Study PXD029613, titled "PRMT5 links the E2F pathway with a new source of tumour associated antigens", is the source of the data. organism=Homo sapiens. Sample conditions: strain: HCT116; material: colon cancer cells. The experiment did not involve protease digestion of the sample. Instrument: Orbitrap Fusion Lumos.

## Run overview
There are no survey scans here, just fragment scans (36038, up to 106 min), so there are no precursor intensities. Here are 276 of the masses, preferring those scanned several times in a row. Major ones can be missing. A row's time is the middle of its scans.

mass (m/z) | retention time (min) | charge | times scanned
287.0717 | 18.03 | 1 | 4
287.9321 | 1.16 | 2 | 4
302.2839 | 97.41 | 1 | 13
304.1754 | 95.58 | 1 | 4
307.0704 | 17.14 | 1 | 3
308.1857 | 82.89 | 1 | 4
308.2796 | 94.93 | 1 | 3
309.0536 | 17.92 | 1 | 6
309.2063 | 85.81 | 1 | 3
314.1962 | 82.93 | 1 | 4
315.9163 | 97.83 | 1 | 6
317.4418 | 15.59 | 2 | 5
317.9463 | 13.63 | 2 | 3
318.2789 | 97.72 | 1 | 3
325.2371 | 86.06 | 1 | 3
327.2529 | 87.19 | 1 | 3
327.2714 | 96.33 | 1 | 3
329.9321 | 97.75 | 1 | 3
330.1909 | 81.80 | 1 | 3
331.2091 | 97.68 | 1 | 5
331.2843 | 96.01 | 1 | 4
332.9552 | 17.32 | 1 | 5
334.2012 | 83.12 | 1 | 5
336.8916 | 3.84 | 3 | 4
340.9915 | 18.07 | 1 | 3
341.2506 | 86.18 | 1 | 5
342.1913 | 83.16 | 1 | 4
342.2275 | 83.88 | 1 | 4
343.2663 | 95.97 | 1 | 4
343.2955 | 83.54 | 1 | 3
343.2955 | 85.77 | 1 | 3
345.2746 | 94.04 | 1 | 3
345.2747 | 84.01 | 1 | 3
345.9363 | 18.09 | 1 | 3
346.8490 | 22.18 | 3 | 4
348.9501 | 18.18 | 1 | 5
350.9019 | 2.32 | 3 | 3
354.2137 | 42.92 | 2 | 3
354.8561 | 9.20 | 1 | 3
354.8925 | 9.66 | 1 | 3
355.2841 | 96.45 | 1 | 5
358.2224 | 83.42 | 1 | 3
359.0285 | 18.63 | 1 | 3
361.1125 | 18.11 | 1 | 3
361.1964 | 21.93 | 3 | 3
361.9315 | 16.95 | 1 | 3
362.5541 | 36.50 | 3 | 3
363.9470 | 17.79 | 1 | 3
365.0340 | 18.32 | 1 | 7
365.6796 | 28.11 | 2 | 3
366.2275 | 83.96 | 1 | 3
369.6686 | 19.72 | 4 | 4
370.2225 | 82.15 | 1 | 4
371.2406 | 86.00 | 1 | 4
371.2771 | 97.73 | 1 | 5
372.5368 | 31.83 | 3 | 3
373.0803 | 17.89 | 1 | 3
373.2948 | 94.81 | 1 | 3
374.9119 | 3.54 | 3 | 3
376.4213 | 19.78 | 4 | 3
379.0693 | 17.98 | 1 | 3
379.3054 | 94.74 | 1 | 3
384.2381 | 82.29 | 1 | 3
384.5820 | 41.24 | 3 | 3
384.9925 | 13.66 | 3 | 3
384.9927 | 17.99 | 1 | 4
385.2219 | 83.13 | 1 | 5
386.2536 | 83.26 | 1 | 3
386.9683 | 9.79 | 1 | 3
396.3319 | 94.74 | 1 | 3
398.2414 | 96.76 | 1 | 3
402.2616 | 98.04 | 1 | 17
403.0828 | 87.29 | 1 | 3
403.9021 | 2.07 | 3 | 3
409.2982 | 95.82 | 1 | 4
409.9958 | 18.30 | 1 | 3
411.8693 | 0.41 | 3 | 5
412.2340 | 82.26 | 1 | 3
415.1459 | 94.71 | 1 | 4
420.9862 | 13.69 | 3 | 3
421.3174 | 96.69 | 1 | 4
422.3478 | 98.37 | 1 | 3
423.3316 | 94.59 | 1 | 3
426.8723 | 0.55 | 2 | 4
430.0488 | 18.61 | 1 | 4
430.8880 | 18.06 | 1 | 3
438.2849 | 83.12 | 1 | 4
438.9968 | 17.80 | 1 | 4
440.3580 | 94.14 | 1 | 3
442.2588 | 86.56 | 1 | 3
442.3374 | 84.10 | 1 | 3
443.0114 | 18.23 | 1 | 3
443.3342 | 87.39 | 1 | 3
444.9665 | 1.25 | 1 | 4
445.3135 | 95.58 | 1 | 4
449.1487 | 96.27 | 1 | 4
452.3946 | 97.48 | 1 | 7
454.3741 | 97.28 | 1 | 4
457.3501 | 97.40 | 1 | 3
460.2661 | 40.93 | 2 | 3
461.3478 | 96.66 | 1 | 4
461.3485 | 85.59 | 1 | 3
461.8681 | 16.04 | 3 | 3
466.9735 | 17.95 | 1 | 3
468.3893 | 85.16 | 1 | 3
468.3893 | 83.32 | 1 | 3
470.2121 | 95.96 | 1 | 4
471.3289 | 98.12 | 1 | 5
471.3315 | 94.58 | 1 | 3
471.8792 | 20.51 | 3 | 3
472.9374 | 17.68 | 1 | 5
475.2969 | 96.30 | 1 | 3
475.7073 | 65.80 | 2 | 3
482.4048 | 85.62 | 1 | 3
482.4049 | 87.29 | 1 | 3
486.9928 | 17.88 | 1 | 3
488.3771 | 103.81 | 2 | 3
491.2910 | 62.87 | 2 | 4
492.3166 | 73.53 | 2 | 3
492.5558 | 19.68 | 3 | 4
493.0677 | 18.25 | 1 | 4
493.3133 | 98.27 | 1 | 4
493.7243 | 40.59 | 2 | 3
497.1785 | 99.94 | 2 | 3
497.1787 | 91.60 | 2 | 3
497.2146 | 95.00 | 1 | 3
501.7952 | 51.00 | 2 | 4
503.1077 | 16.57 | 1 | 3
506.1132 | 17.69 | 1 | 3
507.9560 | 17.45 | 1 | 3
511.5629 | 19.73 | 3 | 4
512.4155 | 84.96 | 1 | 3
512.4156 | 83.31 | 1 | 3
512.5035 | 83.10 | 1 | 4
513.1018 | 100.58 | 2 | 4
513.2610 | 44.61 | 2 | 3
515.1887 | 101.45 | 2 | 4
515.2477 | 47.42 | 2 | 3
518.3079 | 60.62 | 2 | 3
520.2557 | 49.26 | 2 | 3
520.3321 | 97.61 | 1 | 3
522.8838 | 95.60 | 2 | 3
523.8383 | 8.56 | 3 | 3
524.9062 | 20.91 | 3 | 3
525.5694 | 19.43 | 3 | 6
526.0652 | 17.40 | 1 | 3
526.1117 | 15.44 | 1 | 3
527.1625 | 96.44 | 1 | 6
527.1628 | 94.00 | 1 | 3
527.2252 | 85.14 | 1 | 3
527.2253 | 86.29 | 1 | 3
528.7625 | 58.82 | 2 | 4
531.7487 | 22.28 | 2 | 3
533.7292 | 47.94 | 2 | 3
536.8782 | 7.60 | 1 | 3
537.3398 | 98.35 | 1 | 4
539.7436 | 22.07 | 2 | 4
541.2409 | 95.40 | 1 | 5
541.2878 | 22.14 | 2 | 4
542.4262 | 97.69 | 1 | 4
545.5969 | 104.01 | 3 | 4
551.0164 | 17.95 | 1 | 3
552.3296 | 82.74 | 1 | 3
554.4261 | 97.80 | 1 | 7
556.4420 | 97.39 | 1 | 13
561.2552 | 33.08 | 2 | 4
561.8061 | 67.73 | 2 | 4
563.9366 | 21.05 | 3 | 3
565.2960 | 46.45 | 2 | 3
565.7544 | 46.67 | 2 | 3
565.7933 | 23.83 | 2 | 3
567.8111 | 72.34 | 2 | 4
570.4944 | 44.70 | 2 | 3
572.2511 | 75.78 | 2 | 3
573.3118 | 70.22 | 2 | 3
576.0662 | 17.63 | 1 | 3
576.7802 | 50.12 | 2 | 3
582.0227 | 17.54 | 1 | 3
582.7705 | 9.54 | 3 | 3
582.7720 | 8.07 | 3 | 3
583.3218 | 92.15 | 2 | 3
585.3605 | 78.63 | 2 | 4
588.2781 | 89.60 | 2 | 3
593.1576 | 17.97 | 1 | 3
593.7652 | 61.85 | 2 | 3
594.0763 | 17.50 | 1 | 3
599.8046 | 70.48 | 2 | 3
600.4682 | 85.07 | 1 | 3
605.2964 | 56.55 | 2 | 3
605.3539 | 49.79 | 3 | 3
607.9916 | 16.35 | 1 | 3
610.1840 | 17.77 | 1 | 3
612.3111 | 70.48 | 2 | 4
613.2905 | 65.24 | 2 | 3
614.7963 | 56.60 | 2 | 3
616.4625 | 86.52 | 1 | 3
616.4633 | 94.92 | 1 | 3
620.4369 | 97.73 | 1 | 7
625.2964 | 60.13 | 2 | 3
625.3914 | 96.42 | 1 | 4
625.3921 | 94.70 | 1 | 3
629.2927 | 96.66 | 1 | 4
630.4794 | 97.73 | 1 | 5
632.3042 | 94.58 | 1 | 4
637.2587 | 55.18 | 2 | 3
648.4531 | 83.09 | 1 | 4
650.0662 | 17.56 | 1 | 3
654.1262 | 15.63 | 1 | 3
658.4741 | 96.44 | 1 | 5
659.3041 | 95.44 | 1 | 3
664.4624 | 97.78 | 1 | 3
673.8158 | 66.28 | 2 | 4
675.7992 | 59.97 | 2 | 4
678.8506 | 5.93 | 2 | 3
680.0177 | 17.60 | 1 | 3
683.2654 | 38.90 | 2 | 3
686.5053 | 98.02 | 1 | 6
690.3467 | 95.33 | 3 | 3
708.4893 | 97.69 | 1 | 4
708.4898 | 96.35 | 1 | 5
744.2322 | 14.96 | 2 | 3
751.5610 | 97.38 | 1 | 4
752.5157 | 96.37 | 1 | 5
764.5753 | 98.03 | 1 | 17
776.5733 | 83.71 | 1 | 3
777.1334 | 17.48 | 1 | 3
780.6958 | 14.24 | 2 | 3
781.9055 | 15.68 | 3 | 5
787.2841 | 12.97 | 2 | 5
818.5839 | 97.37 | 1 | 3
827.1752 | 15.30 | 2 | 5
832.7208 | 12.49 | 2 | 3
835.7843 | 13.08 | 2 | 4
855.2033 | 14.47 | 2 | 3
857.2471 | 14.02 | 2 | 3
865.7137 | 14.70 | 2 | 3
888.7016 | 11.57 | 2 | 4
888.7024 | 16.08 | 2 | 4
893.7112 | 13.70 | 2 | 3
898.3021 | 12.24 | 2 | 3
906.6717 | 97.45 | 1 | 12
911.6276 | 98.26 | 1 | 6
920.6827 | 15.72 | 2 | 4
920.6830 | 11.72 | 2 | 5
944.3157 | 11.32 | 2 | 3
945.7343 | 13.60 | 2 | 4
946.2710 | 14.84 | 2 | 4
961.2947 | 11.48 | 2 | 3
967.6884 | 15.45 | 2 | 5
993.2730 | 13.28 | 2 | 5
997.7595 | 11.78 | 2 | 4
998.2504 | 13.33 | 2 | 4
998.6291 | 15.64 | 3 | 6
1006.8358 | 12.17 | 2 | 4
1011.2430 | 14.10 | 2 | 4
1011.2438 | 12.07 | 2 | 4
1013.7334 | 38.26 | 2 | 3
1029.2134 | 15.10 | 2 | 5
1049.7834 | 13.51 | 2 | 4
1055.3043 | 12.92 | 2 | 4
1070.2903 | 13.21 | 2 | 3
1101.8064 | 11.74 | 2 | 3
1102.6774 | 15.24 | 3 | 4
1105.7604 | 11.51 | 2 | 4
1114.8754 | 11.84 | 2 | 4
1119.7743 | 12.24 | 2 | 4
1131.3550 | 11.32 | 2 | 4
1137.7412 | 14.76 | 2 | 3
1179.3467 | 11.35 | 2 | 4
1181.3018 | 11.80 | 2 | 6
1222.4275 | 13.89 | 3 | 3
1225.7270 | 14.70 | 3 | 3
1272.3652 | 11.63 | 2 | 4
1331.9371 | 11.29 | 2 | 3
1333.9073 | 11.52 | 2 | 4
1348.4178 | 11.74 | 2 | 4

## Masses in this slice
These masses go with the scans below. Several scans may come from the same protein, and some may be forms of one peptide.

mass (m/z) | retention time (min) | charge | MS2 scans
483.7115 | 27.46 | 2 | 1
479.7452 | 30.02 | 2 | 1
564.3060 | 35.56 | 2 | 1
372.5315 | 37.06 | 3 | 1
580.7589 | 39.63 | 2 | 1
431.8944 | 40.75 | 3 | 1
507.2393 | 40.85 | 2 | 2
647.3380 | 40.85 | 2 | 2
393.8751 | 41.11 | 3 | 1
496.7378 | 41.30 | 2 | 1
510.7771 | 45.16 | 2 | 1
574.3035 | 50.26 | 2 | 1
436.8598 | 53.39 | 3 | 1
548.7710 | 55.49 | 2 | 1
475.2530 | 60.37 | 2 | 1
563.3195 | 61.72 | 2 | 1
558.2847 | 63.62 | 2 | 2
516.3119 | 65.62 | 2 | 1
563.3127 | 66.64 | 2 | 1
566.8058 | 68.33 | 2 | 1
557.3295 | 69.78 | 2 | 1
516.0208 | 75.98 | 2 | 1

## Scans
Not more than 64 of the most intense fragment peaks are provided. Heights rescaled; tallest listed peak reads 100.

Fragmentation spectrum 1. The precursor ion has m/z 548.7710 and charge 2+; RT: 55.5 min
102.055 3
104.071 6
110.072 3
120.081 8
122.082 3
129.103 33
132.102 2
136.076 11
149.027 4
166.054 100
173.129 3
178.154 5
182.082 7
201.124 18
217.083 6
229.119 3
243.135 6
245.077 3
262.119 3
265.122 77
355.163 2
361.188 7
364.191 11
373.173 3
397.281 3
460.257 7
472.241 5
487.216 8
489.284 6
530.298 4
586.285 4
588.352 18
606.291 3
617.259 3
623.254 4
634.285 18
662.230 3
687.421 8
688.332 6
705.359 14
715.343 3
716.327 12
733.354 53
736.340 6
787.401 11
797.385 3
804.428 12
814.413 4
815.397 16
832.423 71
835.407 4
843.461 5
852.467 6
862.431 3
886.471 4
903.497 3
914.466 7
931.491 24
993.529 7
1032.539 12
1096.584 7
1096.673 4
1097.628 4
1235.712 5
Ranked matches:
#1 DEKNFVVVM(ox) (high)
From: UV excision repair protein RAD23 homolog B (RAD23B, P54727) (or a close relative)
Fragment assignments: 166.054 is y1; 265.122 is y2; 832.423 is b7; 733.354 is b6; 931.491 is b8; 201.124 is y2-CH4SO; 634.285 is b5; 815.397 is b7-NH3; 705.359 is a6; 716.327 is b6-NH3; 804.428 is a7; 364.191 is y3; 120.081 is immonium F; 487.216 is b4; 361.188 is int(NFV); 460.257 is int(NFVV); 914.466 is b8-NH3; 489.284 is int(KNFV); 217.083 is a2; 852.467 is y7; 814.413 is b7-H2O; 617.259 is b5-NH3; 606.291 is a5; 102.055 is immonium E; 245.077 is b2; 373.173 is b3; 715.343 is b6-H2O; 262.119 is int(NF); 903.497 is a8; 355.163 is b3-H2O

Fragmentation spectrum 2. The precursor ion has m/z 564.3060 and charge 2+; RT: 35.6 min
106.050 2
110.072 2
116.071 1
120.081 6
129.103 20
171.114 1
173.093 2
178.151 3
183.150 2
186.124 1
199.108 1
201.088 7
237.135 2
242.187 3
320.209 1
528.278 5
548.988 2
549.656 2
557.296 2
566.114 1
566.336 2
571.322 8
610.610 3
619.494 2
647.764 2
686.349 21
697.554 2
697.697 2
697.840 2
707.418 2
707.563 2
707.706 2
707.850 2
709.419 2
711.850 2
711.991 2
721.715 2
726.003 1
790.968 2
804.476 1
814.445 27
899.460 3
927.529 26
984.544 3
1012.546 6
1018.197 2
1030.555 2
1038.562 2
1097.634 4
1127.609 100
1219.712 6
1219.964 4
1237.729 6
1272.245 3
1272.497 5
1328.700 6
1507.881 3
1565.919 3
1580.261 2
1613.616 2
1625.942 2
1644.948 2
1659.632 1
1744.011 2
Ranked matches:
#1 AEIKDGERLP (high)
From: Coatomer subunit beta' (COPB2, P35606)
Fragment assignments: 1127.609 is parent; 814.445 is y7; 927.529 is y8; 686.349 is y6; 571.322 is y5; 201.088 is b2; 1012.546 is b9; 984.544 is a9; 899.460 is b8; 557.296 is b5; 1038.562 is y9-H2O; 173.093 is a2; 116.071 is y1

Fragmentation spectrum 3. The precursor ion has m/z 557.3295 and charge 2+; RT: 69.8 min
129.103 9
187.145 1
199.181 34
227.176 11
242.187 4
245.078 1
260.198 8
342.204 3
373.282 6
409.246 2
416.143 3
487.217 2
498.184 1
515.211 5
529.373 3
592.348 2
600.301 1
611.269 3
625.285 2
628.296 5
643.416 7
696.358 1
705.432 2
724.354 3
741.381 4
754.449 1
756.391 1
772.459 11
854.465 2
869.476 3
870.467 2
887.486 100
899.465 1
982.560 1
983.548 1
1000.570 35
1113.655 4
Ranked matches:
#1 LLDENGVLKL (high)
From: Cyclin-dependent kinase 7 (CDK7, P50613)
Fragment assignments: 887.486 is y8; 1000.570 is y9; 199.181 is a2; 227.176 is b2; 772.459 is y7; 260.198 is y2; 643.416 is y6; 373.282 is y3; 1113.655 is parent; 242.187 is y2-H2O; 741.381 is b7; 342.204 is b3; 529.373 is y5; 869.476 is y8-H2O; 724.354 is b7-NH3; 416.143 is int(DENG); 870.467 is y8-NH3; 854.465 is b8; 625.285 is b6-NH3; 245.078 is int(DE); 983.548 is y9-NH3; 754.449 is y7-H2O; 982.560 is b9

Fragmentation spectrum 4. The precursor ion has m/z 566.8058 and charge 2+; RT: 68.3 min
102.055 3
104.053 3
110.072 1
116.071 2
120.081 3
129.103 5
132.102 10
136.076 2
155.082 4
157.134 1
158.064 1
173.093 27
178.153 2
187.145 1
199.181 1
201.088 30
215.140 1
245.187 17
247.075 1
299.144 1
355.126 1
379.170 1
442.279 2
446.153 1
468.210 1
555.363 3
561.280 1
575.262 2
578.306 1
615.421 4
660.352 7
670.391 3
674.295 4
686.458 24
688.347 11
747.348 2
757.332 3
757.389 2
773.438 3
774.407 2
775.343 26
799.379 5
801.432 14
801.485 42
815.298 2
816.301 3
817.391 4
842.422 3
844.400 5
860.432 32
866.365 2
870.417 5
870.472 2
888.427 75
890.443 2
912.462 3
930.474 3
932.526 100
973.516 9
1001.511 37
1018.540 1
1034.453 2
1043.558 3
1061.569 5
Ranked matches:
#1 AEMDARTILL (high)
From: Ras GTPase-activating-like protein IQGAP1 (IQGAP1, P46940)
Fragment assignments: 932.526 is y8; 888.427 is b8; 801.485 is y7; 1001.511 is b9; 860.432 is a8; 201.088 is b2; 173.093 is a2; 775.343 is b7; 686.458 is y6; 245.187 is y2; 132.102 is y1; 973.516 is a9; 870.417 is b8-H2O; 1061.569 is y9; 674.295 is b6; 615.421 is y5; 757.332 is b7-H2O; 1043.558 is y9-H2O; 102.055 is immonium E; 104.053 is immonium M; 747.348 is a7; 442.279 is int(ARTI); 187.145 is int(TI-CO); 215.140 is int(TI); 379.170 is b7-H2O++; 247.075 is int(MD)

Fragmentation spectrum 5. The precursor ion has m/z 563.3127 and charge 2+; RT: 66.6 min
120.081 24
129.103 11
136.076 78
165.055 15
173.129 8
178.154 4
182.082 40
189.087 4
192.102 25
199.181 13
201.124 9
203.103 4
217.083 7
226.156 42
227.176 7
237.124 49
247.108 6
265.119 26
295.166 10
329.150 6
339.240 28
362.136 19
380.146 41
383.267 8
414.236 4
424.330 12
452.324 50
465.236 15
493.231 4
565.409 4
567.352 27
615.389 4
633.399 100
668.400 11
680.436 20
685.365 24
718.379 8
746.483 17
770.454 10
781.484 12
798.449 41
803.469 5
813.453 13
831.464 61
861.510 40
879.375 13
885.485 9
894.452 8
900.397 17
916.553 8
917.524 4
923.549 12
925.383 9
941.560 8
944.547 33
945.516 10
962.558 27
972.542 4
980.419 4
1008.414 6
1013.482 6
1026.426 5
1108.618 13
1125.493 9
Ranked matches:
#1 YTDIPKIIY (high)
From: Regulator of telomere elongation helicase 1 (RTEL1, Q9NZ71)
Fragment assignments: 633.399 is y5; 136.076 is immonium Y; 831.464 is b7; 452.324 is int(IPKI); 237.124 is a2; 226.156 is int(PK); 380.146 is b3; 182.082 is y1; 861.510 is y7; 944.547 is b8; 339.240 is int(IPK); 962.558 is y8; 265.119 is b2; 362.136 is b3-H2O; 746.483 is y6; 465.236 is a4; 813.453 is b7-H2O; 199.181 is int(II-CO); 295.166 is y2; 916.553 is a8; 718.379 is b6; 227.176 is int(II); 217.083 is int(TD); 247.108 is b2-H2O; 803.469 is a7; 493.231 is b4; 189.087 is int(TD-CO)

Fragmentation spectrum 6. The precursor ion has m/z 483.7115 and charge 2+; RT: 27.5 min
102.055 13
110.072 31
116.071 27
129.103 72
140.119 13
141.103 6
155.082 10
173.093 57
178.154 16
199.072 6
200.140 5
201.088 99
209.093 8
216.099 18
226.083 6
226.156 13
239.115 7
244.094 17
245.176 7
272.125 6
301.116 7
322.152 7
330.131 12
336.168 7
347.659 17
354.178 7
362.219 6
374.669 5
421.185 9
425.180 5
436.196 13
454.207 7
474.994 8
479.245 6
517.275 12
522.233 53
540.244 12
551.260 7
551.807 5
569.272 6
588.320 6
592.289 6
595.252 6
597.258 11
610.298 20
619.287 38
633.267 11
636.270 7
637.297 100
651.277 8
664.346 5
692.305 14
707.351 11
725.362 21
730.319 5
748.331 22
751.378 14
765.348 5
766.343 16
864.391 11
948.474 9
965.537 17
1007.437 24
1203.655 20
Ranked matches:
#1 AEEPGEHTP (high)
From: Major facilitator superfamily domain-containing protein 12 (MFSD12, Q6NUT3)
Fragment assignments: 637.297 is y6; 201.088 is b2; 173.093 is a2; 522.233 is y5-H2O; 619.287 is y6-H2O; 110.072 is immonium H; 116.071 is y1; 748.331 is y7-H2O; 766.343 is y7; 102.055 is immonium E; 540.244 is y5; 330.131 is b3; 155.082 is int(PG); 421.185 is int(PGEH); 239.115 is int(HT); 354.178 is y3; 336.168 is y3-H2O; 374.669 is y7-H2O++; 425.180 is int(GEHT)

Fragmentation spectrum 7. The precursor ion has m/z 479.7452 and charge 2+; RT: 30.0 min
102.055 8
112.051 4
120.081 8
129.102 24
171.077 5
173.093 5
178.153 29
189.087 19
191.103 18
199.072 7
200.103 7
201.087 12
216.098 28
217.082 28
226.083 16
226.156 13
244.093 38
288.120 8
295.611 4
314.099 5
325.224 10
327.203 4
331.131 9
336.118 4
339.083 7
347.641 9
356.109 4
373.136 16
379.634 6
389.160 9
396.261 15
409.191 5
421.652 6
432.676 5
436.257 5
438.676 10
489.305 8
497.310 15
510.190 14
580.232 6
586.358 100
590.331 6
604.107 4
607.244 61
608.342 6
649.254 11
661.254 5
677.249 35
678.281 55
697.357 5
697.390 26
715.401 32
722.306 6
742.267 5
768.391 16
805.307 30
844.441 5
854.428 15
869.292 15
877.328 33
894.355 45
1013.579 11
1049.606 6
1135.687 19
Ranked matches:
#1 NEEPKVATA (high)
From: Eukaryotic translation initiation factor 2A (EIF2A, Q9BY44)
Fragment assignments: 586.358 is y6; 244.093 is b2; 715.401 is y7; 216.098 is a2; 697.390 is y7-H2O; 191.103 is y2; 373.136 is b3; 768.391 is b7; 226.083 is b2-H2O; 396.261 is int(PKVA); 497.310 is int(PKVAT); 325.224 is int(PKV); 489.305 is y5; 102.055 is immonium E; 844.441 is y8; 173.093 is y2-H2O; 697.357 is b6; 356.109 is b3-NH3

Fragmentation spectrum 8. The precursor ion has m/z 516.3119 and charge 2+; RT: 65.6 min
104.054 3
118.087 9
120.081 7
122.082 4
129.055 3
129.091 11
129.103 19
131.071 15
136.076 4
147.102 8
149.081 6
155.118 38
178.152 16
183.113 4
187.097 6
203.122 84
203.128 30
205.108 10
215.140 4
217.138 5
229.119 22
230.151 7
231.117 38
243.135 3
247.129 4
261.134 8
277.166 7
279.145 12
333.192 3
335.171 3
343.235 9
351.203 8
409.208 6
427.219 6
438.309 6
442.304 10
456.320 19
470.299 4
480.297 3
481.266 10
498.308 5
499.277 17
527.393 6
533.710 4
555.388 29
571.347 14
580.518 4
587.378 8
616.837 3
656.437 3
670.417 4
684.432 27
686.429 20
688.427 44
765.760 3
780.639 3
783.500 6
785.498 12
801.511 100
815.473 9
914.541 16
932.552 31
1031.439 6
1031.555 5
Ranked matches:
#1 VMITKLVEV (high)
From: Receptor-type tyrosine-protein phosphatase U (PTPRU, Q92729)
Fragment assignments: 801.511 is y7; 203.122 is a2; 688.427 is y6; 231.117 is b2; 932.552 is y8; 229.119 is y2-H2O; 686.429 is b6; 456.320 is int(ITKL); 914.541 is b8; 785.498 is b7; 442.304 is int(TKLV); 118.087 is y1; 343.235 is int(ITK); 587.378 is y5; 230.151 is int(TK); 783.500 is y7-H2O; 670.417 is y6-H2O; 470.299 is int(KLVE); 215.140 is int(IT); 247.129 is y2; 104.054 is immonium M

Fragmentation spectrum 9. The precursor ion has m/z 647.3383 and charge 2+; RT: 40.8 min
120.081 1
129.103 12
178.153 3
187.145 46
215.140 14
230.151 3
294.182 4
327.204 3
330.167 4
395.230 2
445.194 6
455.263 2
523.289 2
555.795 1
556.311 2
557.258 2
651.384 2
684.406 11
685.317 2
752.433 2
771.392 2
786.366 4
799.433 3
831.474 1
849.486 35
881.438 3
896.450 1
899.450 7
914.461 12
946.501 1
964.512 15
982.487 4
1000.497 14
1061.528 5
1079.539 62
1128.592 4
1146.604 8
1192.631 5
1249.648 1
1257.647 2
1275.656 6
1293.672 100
Ranked matches:
#1 TIDDPTKQTKF (high)
From: Sorting nexin-18 (SNX18, Q96RF0)
Fragment assignments: 1293.672 is parent; 1079.539 is y9; 187.145 is a2; 849.486 is y7; 964.512 is y8; 1000.497 is b9; 215.140 is b2; 684.406 is int(PTKQTK); 899.450 is b8; 445.194 is b4; 1192.631 is y10; 1061.528 is y9-H2O; 330.167 is b3; 1128.592 is b10; 294.182 is y2; 982.487 is b9-H2O; 327.204 is int(PTK); 230.151 is int(TK); 881.438 is b8-H2O; 651.384 is y5; 556.311 is int(PTKQT); 523.289 is y4; 752.433 is y6; 771.392 is b7; 395.230 is y3; 455.263 is int(PTKQ); 120.081 is immonium F; 831.474 is y7-H2O; 555.795 is b10-H2O++; 946.501 is y8-H2O

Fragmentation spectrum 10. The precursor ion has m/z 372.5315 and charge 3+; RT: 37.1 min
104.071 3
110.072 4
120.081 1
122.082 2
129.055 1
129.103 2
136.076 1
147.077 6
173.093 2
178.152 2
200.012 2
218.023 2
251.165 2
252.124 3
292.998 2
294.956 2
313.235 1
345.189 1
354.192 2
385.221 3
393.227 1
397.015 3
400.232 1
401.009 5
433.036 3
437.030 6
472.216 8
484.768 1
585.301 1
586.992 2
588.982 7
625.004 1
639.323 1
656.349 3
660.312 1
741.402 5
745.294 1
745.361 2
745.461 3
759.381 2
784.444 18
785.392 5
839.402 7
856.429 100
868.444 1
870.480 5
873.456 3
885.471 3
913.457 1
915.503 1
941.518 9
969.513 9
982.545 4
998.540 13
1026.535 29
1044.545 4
Ranked matches:
#1 AERDLRDIGA (high)
From: Protein strawberry notch homolog 1 (SBNO1, A3KN83)
Fragment assignments: 856.429 is b7; 1026.535 is b9; 998.540 is a9; 941.518 is a8; 969.513 is b8; 472.216 is b4; 839.402 is b7-NH3; 147.077 is y2; 741.402 is b6; 1044.545 is y9; 385.221 is int(RDL); 173.093 is a2; 915.503 is y8; 585.301 is b5

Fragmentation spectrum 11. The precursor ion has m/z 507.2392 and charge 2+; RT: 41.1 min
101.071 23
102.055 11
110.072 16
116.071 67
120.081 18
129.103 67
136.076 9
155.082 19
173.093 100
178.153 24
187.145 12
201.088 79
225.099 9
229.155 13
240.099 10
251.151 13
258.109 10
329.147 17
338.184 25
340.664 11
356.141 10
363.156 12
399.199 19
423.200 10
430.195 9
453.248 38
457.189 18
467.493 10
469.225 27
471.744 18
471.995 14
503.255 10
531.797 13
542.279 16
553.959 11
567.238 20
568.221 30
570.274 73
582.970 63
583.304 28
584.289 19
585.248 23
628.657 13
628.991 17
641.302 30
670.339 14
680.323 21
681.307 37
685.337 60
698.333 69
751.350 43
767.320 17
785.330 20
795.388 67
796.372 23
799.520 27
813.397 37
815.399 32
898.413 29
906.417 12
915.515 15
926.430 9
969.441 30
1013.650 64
Ranked matches:
#1 AEQTMSHLP (high)
From: RNA-binding protein 4B (RBM4B, Q9BQ04)
Fragment assignments: 173.093 is a2; 201.088 is b2; 795.388 is y7-H2O; 116.071 is y1; 685.337 is y6; 453.248 is y4; 813.397 is y7; 898.413 is b8; 469.225 is int(MSHL); 338.184 is int(SHL); 101.071 is immonium Q; 796.372 is y7-NH3; 785.330 is b7; 584.289 is y5; 457.189 is int(TMSH); 329.147 is b3; 767.320 is b7-H2O; 110.072 is immonium H; 229.155 is y2; 102.055 is immonium E; 356.141 is int(MSH); 430.195 is b4

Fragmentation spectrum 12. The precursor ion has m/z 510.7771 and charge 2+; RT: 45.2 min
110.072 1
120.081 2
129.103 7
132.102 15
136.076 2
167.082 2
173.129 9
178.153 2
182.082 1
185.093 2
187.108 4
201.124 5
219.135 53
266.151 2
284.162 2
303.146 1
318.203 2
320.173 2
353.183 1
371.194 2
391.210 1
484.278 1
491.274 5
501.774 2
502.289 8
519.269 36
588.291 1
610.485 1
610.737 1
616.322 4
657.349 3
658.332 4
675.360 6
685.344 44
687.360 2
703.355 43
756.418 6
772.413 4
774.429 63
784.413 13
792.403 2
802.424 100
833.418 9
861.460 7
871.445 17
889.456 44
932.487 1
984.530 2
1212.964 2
Ranked matches:
#1 YRAQPSVSL (high)
From: RNA-binding protein 14 (RBM14, Q96PK6)
Fragment assignments: 802.424 is b7; 774.429 is a7; 219.135 is y2; 685.344 is b6-H2O; 889.456 is b8; 703.355 is b6; 519.269 is b4; 871.445 is b8-H2O; 132.102 is y1; 784.413 is b7-H2O; 502.289 is y5; 861.460 is a8; 675.360 is a6; 201.124 is y2-H2O; 491.274 is a4; 616.322 is b5; 187.108 is int(SV); 266.151 is int(PSV-H2O); 371.194 is int(PSVS); 501.774 is parent-H2O++; 136.076 is immonium Y; 284.162 is int(PSV); 167.082 is int(PS-H2O); 318.203 is y3; 185.093 is int(PS); 320.173 is b2; 303.146 is b2-NH3; 391.210 is b3; 484.278 is y5-H2O

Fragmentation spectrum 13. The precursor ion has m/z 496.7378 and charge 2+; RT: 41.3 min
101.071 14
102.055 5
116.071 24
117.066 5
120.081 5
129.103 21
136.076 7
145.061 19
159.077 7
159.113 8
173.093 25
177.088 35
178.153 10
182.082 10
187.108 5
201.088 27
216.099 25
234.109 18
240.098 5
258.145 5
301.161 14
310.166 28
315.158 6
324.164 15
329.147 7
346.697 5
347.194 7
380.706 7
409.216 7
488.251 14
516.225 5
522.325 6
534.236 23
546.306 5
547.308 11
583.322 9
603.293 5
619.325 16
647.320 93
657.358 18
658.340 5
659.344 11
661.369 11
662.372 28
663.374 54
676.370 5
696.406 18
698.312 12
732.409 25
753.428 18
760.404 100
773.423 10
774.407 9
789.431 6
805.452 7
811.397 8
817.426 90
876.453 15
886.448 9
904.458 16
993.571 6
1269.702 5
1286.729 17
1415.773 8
Ranked matches: unassigned

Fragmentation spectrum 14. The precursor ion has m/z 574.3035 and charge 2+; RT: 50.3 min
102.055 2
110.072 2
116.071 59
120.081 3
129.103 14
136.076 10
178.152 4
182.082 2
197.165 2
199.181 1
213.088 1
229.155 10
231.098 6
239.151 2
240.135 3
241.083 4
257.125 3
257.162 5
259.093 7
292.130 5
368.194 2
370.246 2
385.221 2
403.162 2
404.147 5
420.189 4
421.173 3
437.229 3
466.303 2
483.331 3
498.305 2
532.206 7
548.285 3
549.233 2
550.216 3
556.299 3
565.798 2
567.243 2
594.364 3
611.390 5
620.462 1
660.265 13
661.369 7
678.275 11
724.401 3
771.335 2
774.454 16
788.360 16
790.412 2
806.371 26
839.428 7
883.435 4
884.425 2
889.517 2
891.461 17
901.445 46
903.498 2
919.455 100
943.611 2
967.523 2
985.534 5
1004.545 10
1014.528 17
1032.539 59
Ranked matches:
#1 EEYQQKIIP (high)
From: N-terminal kinase-like protein (SCYL1, Q96KG9)
Fragment assignments: 919.455 is b7; 116.071 is y1; 1032.539 is b8; 901.445 is b7-H2O; 806.371 is b6; 891.461 is a7; 1014.528 is b8-H2O; 788.360 is b6-H2O; 660.265 is b5-H2O; 678.275 is b5; 229.155 is y2; 1004.545 is a8; 136.076 is immonium Y; 259.093 is b2; 532.206 is b4-H2O; 231.098 is a2; 292.130 is int(YQ); 257.162 is int(QK); 404.147 is b3-H2O; 241.083 is b2-H2O; 420.189 is int(YQQ); 548.285 is int(YQQK); 550.216 is b4; 483.331 is int(QKII); 257.125 is int(QQ); 421.173 is int(EYQ); 549.233 is int(EYQQ); 102.055 is a1; 385.221 is int(QQK); 403.162 is int(EYQ-H2O); 889.517 is y7; 565.798 is parent-NH3++; 370.246 is int(QKI); 498.305 is int(QQKI)

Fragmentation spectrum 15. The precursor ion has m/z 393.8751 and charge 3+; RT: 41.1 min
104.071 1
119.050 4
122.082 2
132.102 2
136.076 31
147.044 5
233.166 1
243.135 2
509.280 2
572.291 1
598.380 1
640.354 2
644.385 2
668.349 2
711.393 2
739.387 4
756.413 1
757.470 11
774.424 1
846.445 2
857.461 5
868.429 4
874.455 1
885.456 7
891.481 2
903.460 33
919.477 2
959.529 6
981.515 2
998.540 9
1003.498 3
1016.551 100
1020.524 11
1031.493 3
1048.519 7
Ranked matches:
#1 YGSDRRLAEL (high)
From: RNA-binding protein 14 (RBM14, Q96PK6)
Fragment assignments: 1016.551 is y9; 136.076 is immonium Y; 1020.524 is a9; 757.470 is y6; 998.540 is y9-H2O; 1048.519 is b9; 959.529 is y8; 1031.493 is b9-NH3; 243.135 is y2-H2O; 132.102 is y1; 919.477 is b8; 891.481 is a8

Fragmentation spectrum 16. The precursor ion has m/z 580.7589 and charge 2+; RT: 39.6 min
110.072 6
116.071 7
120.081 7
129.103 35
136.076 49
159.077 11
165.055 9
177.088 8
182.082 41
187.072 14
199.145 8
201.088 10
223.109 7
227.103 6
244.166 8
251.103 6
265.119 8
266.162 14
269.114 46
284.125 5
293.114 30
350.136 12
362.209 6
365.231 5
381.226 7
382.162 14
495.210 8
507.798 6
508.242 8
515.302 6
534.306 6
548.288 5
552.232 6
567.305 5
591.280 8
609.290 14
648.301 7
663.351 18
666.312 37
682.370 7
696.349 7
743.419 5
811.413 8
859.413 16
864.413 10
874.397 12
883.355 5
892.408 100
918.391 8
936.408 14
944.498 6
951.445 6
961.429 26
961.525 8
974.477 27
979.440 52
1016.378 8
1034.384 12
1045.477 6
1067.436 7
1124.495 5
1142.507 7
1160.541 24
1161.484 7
Ranked matches:
#1 KTDYTGPESY (high)
From: Inositol 1,4,5-trisphosphate-gated calcium channel ITPR3 (ITPR3, Q14573)
Fragment assignments: 892.408 is b8; 979.440 is b9; 136.076 is immonium Y; 269.114 is y2; 182.082 is y1; 666.312 is b6; 961.429 is b9-H2O; 609.290 is b5; 874.397 is b8-H2O; 159.077 is int(TG); 864.413 is a8; 265.119 is int(YT); 591.280 is b5-H2O; 508.242 is b4; 495.210 is y4; 648.301 is b6-H2O; 227.103 is int(PE); 552.232 is y5; 951.445 is a9; 251.103 is y2-H2O; 284.125 is int(GPE)

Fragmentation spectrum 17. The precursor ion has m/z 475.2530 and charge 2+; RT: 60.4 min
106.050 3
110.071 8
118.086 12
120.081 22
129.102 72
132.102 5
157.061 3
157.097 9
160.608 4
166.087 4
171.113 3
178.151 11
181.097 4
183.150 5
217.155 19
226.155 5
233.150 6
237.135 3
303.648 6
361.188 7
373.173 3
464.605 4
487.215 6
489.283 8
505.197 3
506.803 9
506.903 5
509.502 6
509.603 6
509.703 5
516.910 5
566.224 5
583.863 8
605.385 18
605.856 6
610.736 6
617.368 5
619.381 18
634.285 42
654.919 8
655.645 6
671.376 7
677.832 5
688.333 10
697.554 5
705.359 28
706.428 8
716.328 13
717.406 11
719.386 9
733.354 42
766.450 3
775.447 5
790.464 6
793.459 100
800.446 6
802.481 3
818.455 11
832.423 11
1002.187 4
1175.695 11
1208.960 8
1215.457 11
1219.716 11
Compared with scan 1, the neutral mass is about 147.04 Da lighter. Recurring here: that scan's b3, b4, b5, b6 and b7. Shifted by that mass: that scan's y2 to 118.086 (y1 here), y3 to 217.155 (y2 here).
Ranked matches:
#1 DEKNFVVV (fairly high)
From: UV excision repair protein RAD23 homolog B (RAD23B, P54727) (or a close relative)
Fragment assignments: 733.354 is b6; 634.285 is b5; 705.359 is a6; 120.081 is immonium F; 217.155 is y2; 716.328 is b6-NH3; 118.086 is y1; 832.423 is b7; 489.283 is int(KNFV); 361.188 is int(NFV); 487.215 is b4; 373.173 is b3

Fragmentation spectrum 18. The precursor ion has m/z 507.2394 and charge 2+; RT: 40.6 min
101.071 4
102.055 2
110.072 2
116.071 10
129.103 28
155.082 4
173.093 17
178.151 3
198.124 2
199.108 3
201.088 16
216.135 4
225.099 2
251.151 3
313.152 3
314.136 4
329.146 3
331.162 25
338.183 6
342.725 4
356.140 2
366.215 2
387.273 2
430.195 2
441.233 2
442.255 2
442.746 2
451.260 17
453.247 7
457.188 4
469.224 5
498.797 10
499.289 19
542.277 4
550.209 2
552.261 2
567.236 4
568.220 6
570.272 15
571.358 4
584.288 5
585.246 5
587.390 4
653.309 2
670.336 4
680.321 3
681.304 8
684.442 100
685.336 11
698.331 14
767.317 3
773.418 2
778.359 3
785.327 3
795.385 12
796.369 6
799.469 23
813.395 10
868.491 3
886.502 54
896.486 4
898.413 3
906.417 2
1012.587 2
Same precursor as scan 11. The peaks in common include scan 11's b4, b7, b8, y1, y4, y5, y6 and y7.
Ranked matches:
#1 AEQTMSHLP (high)
From: RNA-binding protein 4B (RBM4B, Q9BQ04)
Fragment assignments: 173.093 is a2; 201.088 is b2; 795.385 is y7-H2O; 685.336 is y6; 116.071 is y1; 813.395 is y7; 453.247 is y4; 796.369 is y7-NH3; 338.183 is int(SHL); 469.224 is int(MSHL); 584.288 is y5; 101.071 is immonium Q; 457.188 is int(TMSH); 785.327 is b7; 329.146 is b3; 898.413 is b8; 767.317 is b7-H2O; 102.055 is immonium E; 366.215 is y3; 356.140 is int(MSH); 110.072 is immonium H; 430.195 is b4
Another precursor seems to contribute: KSDPSIVRL (2+), giving 216.135 is b2; 331.162 is b3; 387.273 is y3; 587.390 is y5; 684.442 is y6; 799.469 is y7; 886.502 is y8

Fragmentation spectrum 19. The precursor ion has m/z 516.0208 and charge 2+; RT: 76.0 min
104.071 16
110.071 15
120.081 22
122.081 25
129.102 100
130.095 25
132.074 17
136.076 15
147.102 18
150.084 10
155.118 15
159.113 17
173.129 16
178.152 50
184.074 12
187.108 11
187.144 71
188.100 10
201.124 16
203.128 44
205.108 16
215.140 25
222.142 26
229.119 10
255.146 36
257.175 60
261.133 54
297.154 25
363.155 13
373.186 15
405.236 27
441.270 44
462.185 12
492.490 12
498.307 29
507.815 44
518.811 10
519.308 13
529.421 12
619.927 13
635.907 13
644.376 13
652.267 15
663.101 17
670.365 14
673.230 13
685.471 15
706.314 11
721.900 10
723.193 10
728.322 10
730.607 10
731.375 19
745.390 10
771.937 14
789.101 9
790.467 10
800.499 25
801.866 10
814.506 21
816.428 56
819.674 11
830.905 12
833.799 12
Ranked matches: no confident match

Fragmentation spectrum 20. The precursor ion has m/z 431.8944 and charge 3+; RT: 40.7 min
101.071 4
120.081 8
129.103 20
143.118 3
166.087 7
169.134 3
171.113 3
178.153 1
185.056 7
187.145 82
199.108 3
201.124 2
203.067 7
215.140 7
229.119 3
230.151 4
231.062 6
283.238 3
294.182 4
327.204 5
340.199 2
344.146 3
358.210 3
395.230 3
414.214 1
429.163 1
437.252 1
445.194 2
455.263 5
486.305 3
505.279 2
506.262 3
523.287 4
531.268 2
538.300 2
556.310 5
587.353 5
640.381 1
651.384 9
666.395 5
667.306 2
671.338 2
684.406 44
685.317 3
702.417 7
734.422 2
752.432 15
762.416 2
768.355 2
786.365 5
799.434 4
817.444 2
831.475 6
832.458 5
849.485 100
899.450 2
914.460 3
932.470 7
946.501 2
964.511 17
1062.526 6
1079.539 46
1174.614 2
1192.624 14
The same neutral mass as scan 9, at another charge and at about the same time. Recurring here: that scan's y3, y4, y5, y6, y7, y8, y9 and y10.
Ranked matches:
#1 TIDDPTKQTKF (high)
From: Sorting nexin-18 (SNX18, Q96RF0)
Fragment assignments: 849.485 is y7; 187.145 is a2; 1079.539 is y9; 684.406 is int(PTKQTK); 964.511 is y8; 752.432 is y6; 1192.624 is y10; 651.384 is y5; 120.081 is immonium F; 215.140 is b2; 203.067 is int(DD-CO); 166.087 is y1; 831.475 is y7-H2O; 231.062 is int(DD); 556.310 is int(PTKQT); 327.204 is int(PTK); 832.458 is y7-NH3; 455.263 is int(PTKQ); 294.182 is y2; 230.151 is int(TK); 523.287 is y4; 101.071 is immonium Q; 486.305 is int(KQTK); 199.108 is int(PT); 344.146 is int(IDD); 358.210 is int(TKQ); 506.262 is y4-NH3; 395.230 is y3; 229.119 is int(ID); 171.113 is int(PT-CO); 899.450 is b8; 505.279 is y4-H2O; 946.501 is y8-H2O; 531.268 is y9-H2O++; 201.124 is int(ID-CO); 340.199 is int(TKQ-H2O); 1174.614 is y10-H2O; 734.422 is y6-H2O; 445.194 is b4; 429.163 is int(DDPT)

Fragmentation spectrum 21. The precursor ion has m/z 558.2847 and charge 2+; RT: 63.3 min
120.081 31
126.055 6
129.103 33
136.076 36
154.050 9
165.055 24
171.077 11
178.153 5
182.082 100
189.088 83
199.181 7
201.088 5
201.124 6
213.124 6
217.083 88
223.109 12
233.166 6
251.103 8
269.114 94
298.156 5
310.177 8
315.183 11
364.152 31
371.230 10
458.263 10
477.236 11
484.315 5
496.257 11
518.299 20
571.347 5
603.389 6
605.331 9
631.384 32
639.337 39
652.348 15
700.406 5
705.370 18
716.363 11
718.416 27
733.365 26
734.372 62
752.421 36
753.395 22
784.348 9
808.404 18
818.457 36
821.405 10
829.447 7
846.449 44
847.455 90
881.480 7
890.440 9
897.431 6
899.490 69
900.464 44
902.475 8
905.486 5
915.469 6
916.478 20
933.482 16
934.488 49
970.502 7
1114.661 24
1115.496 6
Ranked matches:
#1 SEFLKEISY (high)
From: GREB1-like protein (GREB1L, Q9C091)
Fragment assignments: 182.082 is y1; 269.114 is y2; 847.455 is b7; 217.083 is b2; 189.088 is a2; 899.490 is y7; 734.372 is b6; 934.488 is b8; 639.337 is y5; 752.421 is y6; 136.076 is immonium Y; 364.152 is b3; 120.081 is immonium F; 518.299 is int(EFLK); 916.478 is b8-H2O; 716.363 is b6-H2O; 477.236 is b4; 371.230 is int(LKE); 458.263 is int(KEIS); 605.331 is b5; 251.103 is y2-H2O; 881.480 is y7-H2O; 829.447 is b7-H2O; 201.124 is int(IS); 484.315 is int(LKEI)
Another precursor seems to contribute: SEFTGVWKY (2+), giving 310.177 is y2; 496.257 is y3; 652.348 is y5; 753.395 is y6; 900.464 is y7

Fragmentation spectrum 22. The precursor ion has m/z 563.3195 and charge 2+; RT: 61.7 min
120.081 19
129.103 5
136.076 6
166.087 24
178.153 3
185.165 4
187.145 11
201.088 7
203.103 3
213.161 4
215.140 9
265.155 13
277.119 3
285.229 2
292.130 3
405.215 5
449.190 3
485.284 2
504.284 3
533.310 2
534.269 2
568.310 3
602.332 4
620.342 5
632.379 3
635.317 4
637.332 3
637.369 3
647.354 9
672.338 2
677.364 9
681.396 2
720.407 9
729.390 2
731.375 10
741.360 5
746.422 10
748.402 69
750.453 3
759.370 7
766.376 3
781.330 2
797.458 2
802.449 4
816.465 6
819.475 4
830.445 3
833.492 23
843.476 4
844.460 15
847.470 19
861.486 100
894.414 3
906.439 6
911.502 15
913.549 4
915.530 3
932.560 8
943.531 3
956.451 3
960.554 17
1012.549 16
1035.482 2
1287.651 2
Ranked matches:
#1 ITNKYQLVF (high)
From: RNA polymerase I-specific transcription initiation factor RRN3 (RRN3, Q9NYV6)
Fragment assignments: 861.486 is b7; 748.402 is b6; 166.087 is y1; 833.492 is a7; 120.081 is immonium F; 960.554 is b8; 1012.549 is y8; 844.460 is b7-NH3; 911.502 is y7; 265.155 is y2; 187.145 is a2; 731.375 is b6-NH3; 215.140 is b2; 720.407 is a6; 932.560 is a8; 136.076 is immonium Y; 620.342 is b5; 405.215 is int(YQL); 185.165 is int(LV-CO); 843.476 is b7-H2O; 602.332 is b5-H2O; 213.161 is int(LV); 292.130 is int(YQ); 504.284 is int(YQLV); 943.531 is b8-NH3; 533.310 is int(KYQL); 797.458 is y6; 534.269 is int(NKYQ)
Another precursor seems to contribute: KEEVWSFEA (2+), giving 672.338 is b5; 759.370 is b6; 906.439 is b7; 1035.482 is b8

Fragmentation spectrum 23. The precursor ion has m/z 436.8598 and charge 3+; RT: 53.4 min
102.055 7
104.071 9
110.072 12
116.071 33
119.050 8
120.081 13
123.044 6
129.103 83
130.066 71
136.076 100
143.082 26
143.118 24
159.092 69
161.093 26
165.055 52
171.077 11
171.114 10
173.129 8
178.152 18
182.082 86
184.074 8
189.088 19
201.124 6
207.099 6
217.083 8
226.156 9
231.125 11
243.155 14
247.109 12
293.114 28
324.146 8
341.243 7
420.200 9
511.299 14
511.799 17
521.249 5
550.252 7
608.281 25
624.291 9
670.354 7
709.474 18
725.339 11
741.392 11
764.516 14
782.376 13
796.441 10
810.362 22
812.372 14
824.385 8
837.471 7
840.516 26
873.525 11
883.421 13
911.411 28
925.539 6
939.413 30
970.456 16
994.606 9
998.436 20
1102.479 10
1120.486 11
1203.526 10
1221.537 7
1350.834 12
Ranked matches:
#1 STDGKHWWEY (high)
From: Cyclin-T1 (CCNT1, O60563) (or a close relative)
Fragment assignments: 136.076 is immonium Y; 182.082 is y1; 159.092 is immonium W; 293.114 is y2-H2O; 161.093 is a2; 608.281 is b6-H2O; 189.088 is b2; 812.372 is b7; 110.072 is immonium H; 1120.486 is y8; 171.077 is b2-H2O; 1102.479 is y8-H2O; 1203.526 is y9-H2O; 102.055 is immonium E; 1221.537 is y9

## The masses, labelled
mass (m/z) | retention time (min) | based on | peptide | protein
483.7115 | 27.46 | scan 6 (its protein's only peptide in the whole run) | AEEPGEHTP | MFSD12 (rests on one peptide)
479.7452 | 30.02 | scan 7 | NEEPKVATA | EIF2A
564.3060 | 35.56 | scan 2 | AEIKDGERLP | COPB2
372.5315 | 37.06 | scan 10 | AERDLRDIGA | SBNO1
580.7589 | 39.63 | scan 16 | KTDYTGPESY | ITPR3
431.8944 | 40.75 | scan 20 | TIDDPTKQTKF | SNX18
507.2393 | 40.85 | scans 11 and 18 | AEQTMSHLP | RBM4B
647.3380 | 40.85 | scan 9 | TIDDPTKQTKF | SNX18
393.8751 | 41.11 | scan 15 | YGSDRRLAEL | RBM14
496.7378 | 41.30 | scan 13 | not assigned | -
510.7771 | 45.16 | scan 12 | YRAQPSVSL | RBM14
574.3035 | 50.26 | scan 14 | EEYQQKIIP | SCYL1
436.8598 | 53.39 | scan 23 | STDGKHWWEY | CCNT1 (or a close relative)
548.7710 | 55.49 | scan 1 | DEKNFVVVM(ox) | RAD23B (or a close relative)
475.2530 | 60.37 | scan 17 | DEKNFVVV | RAD23B (or a close relative)
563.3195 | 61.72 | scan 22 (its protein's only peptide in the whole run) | ITNKYQLVF | RRN3 (rests on one peptide)
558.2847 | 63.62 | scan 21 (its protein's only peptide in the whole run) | SEFLKEISY | GREB1L (rests on one peptide)
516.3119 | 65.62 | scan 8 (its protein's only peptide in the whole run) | VMITKLVEV | PTPRU (rests on one peptide)
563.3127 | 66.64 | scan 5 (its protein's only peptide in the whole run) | YTDIPKIIY | RTEL1 (rests on one peptide)
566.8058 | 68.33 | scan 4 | AEMDARTILL | IQGAP1
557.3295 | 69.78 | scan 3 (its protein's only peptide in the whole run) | LLDENGVLKL | CDK7 (rests on one peptide)
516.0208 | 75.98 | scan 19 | not assigned | -

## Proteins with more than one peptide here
- Scans 1 and 17: 2 peptides of UV excision repair protein RAD23 homolog B (RAD23B, P54727). These scans cover residues 65-73 of its 409 residues. Each could also come from a close relative.
- Scans 12 and 15: 2 peptides of RNA-binding protein 14 (RBM14, Q96PK6). These scans cover residues 237-245 and 602-611 of its 669 residues.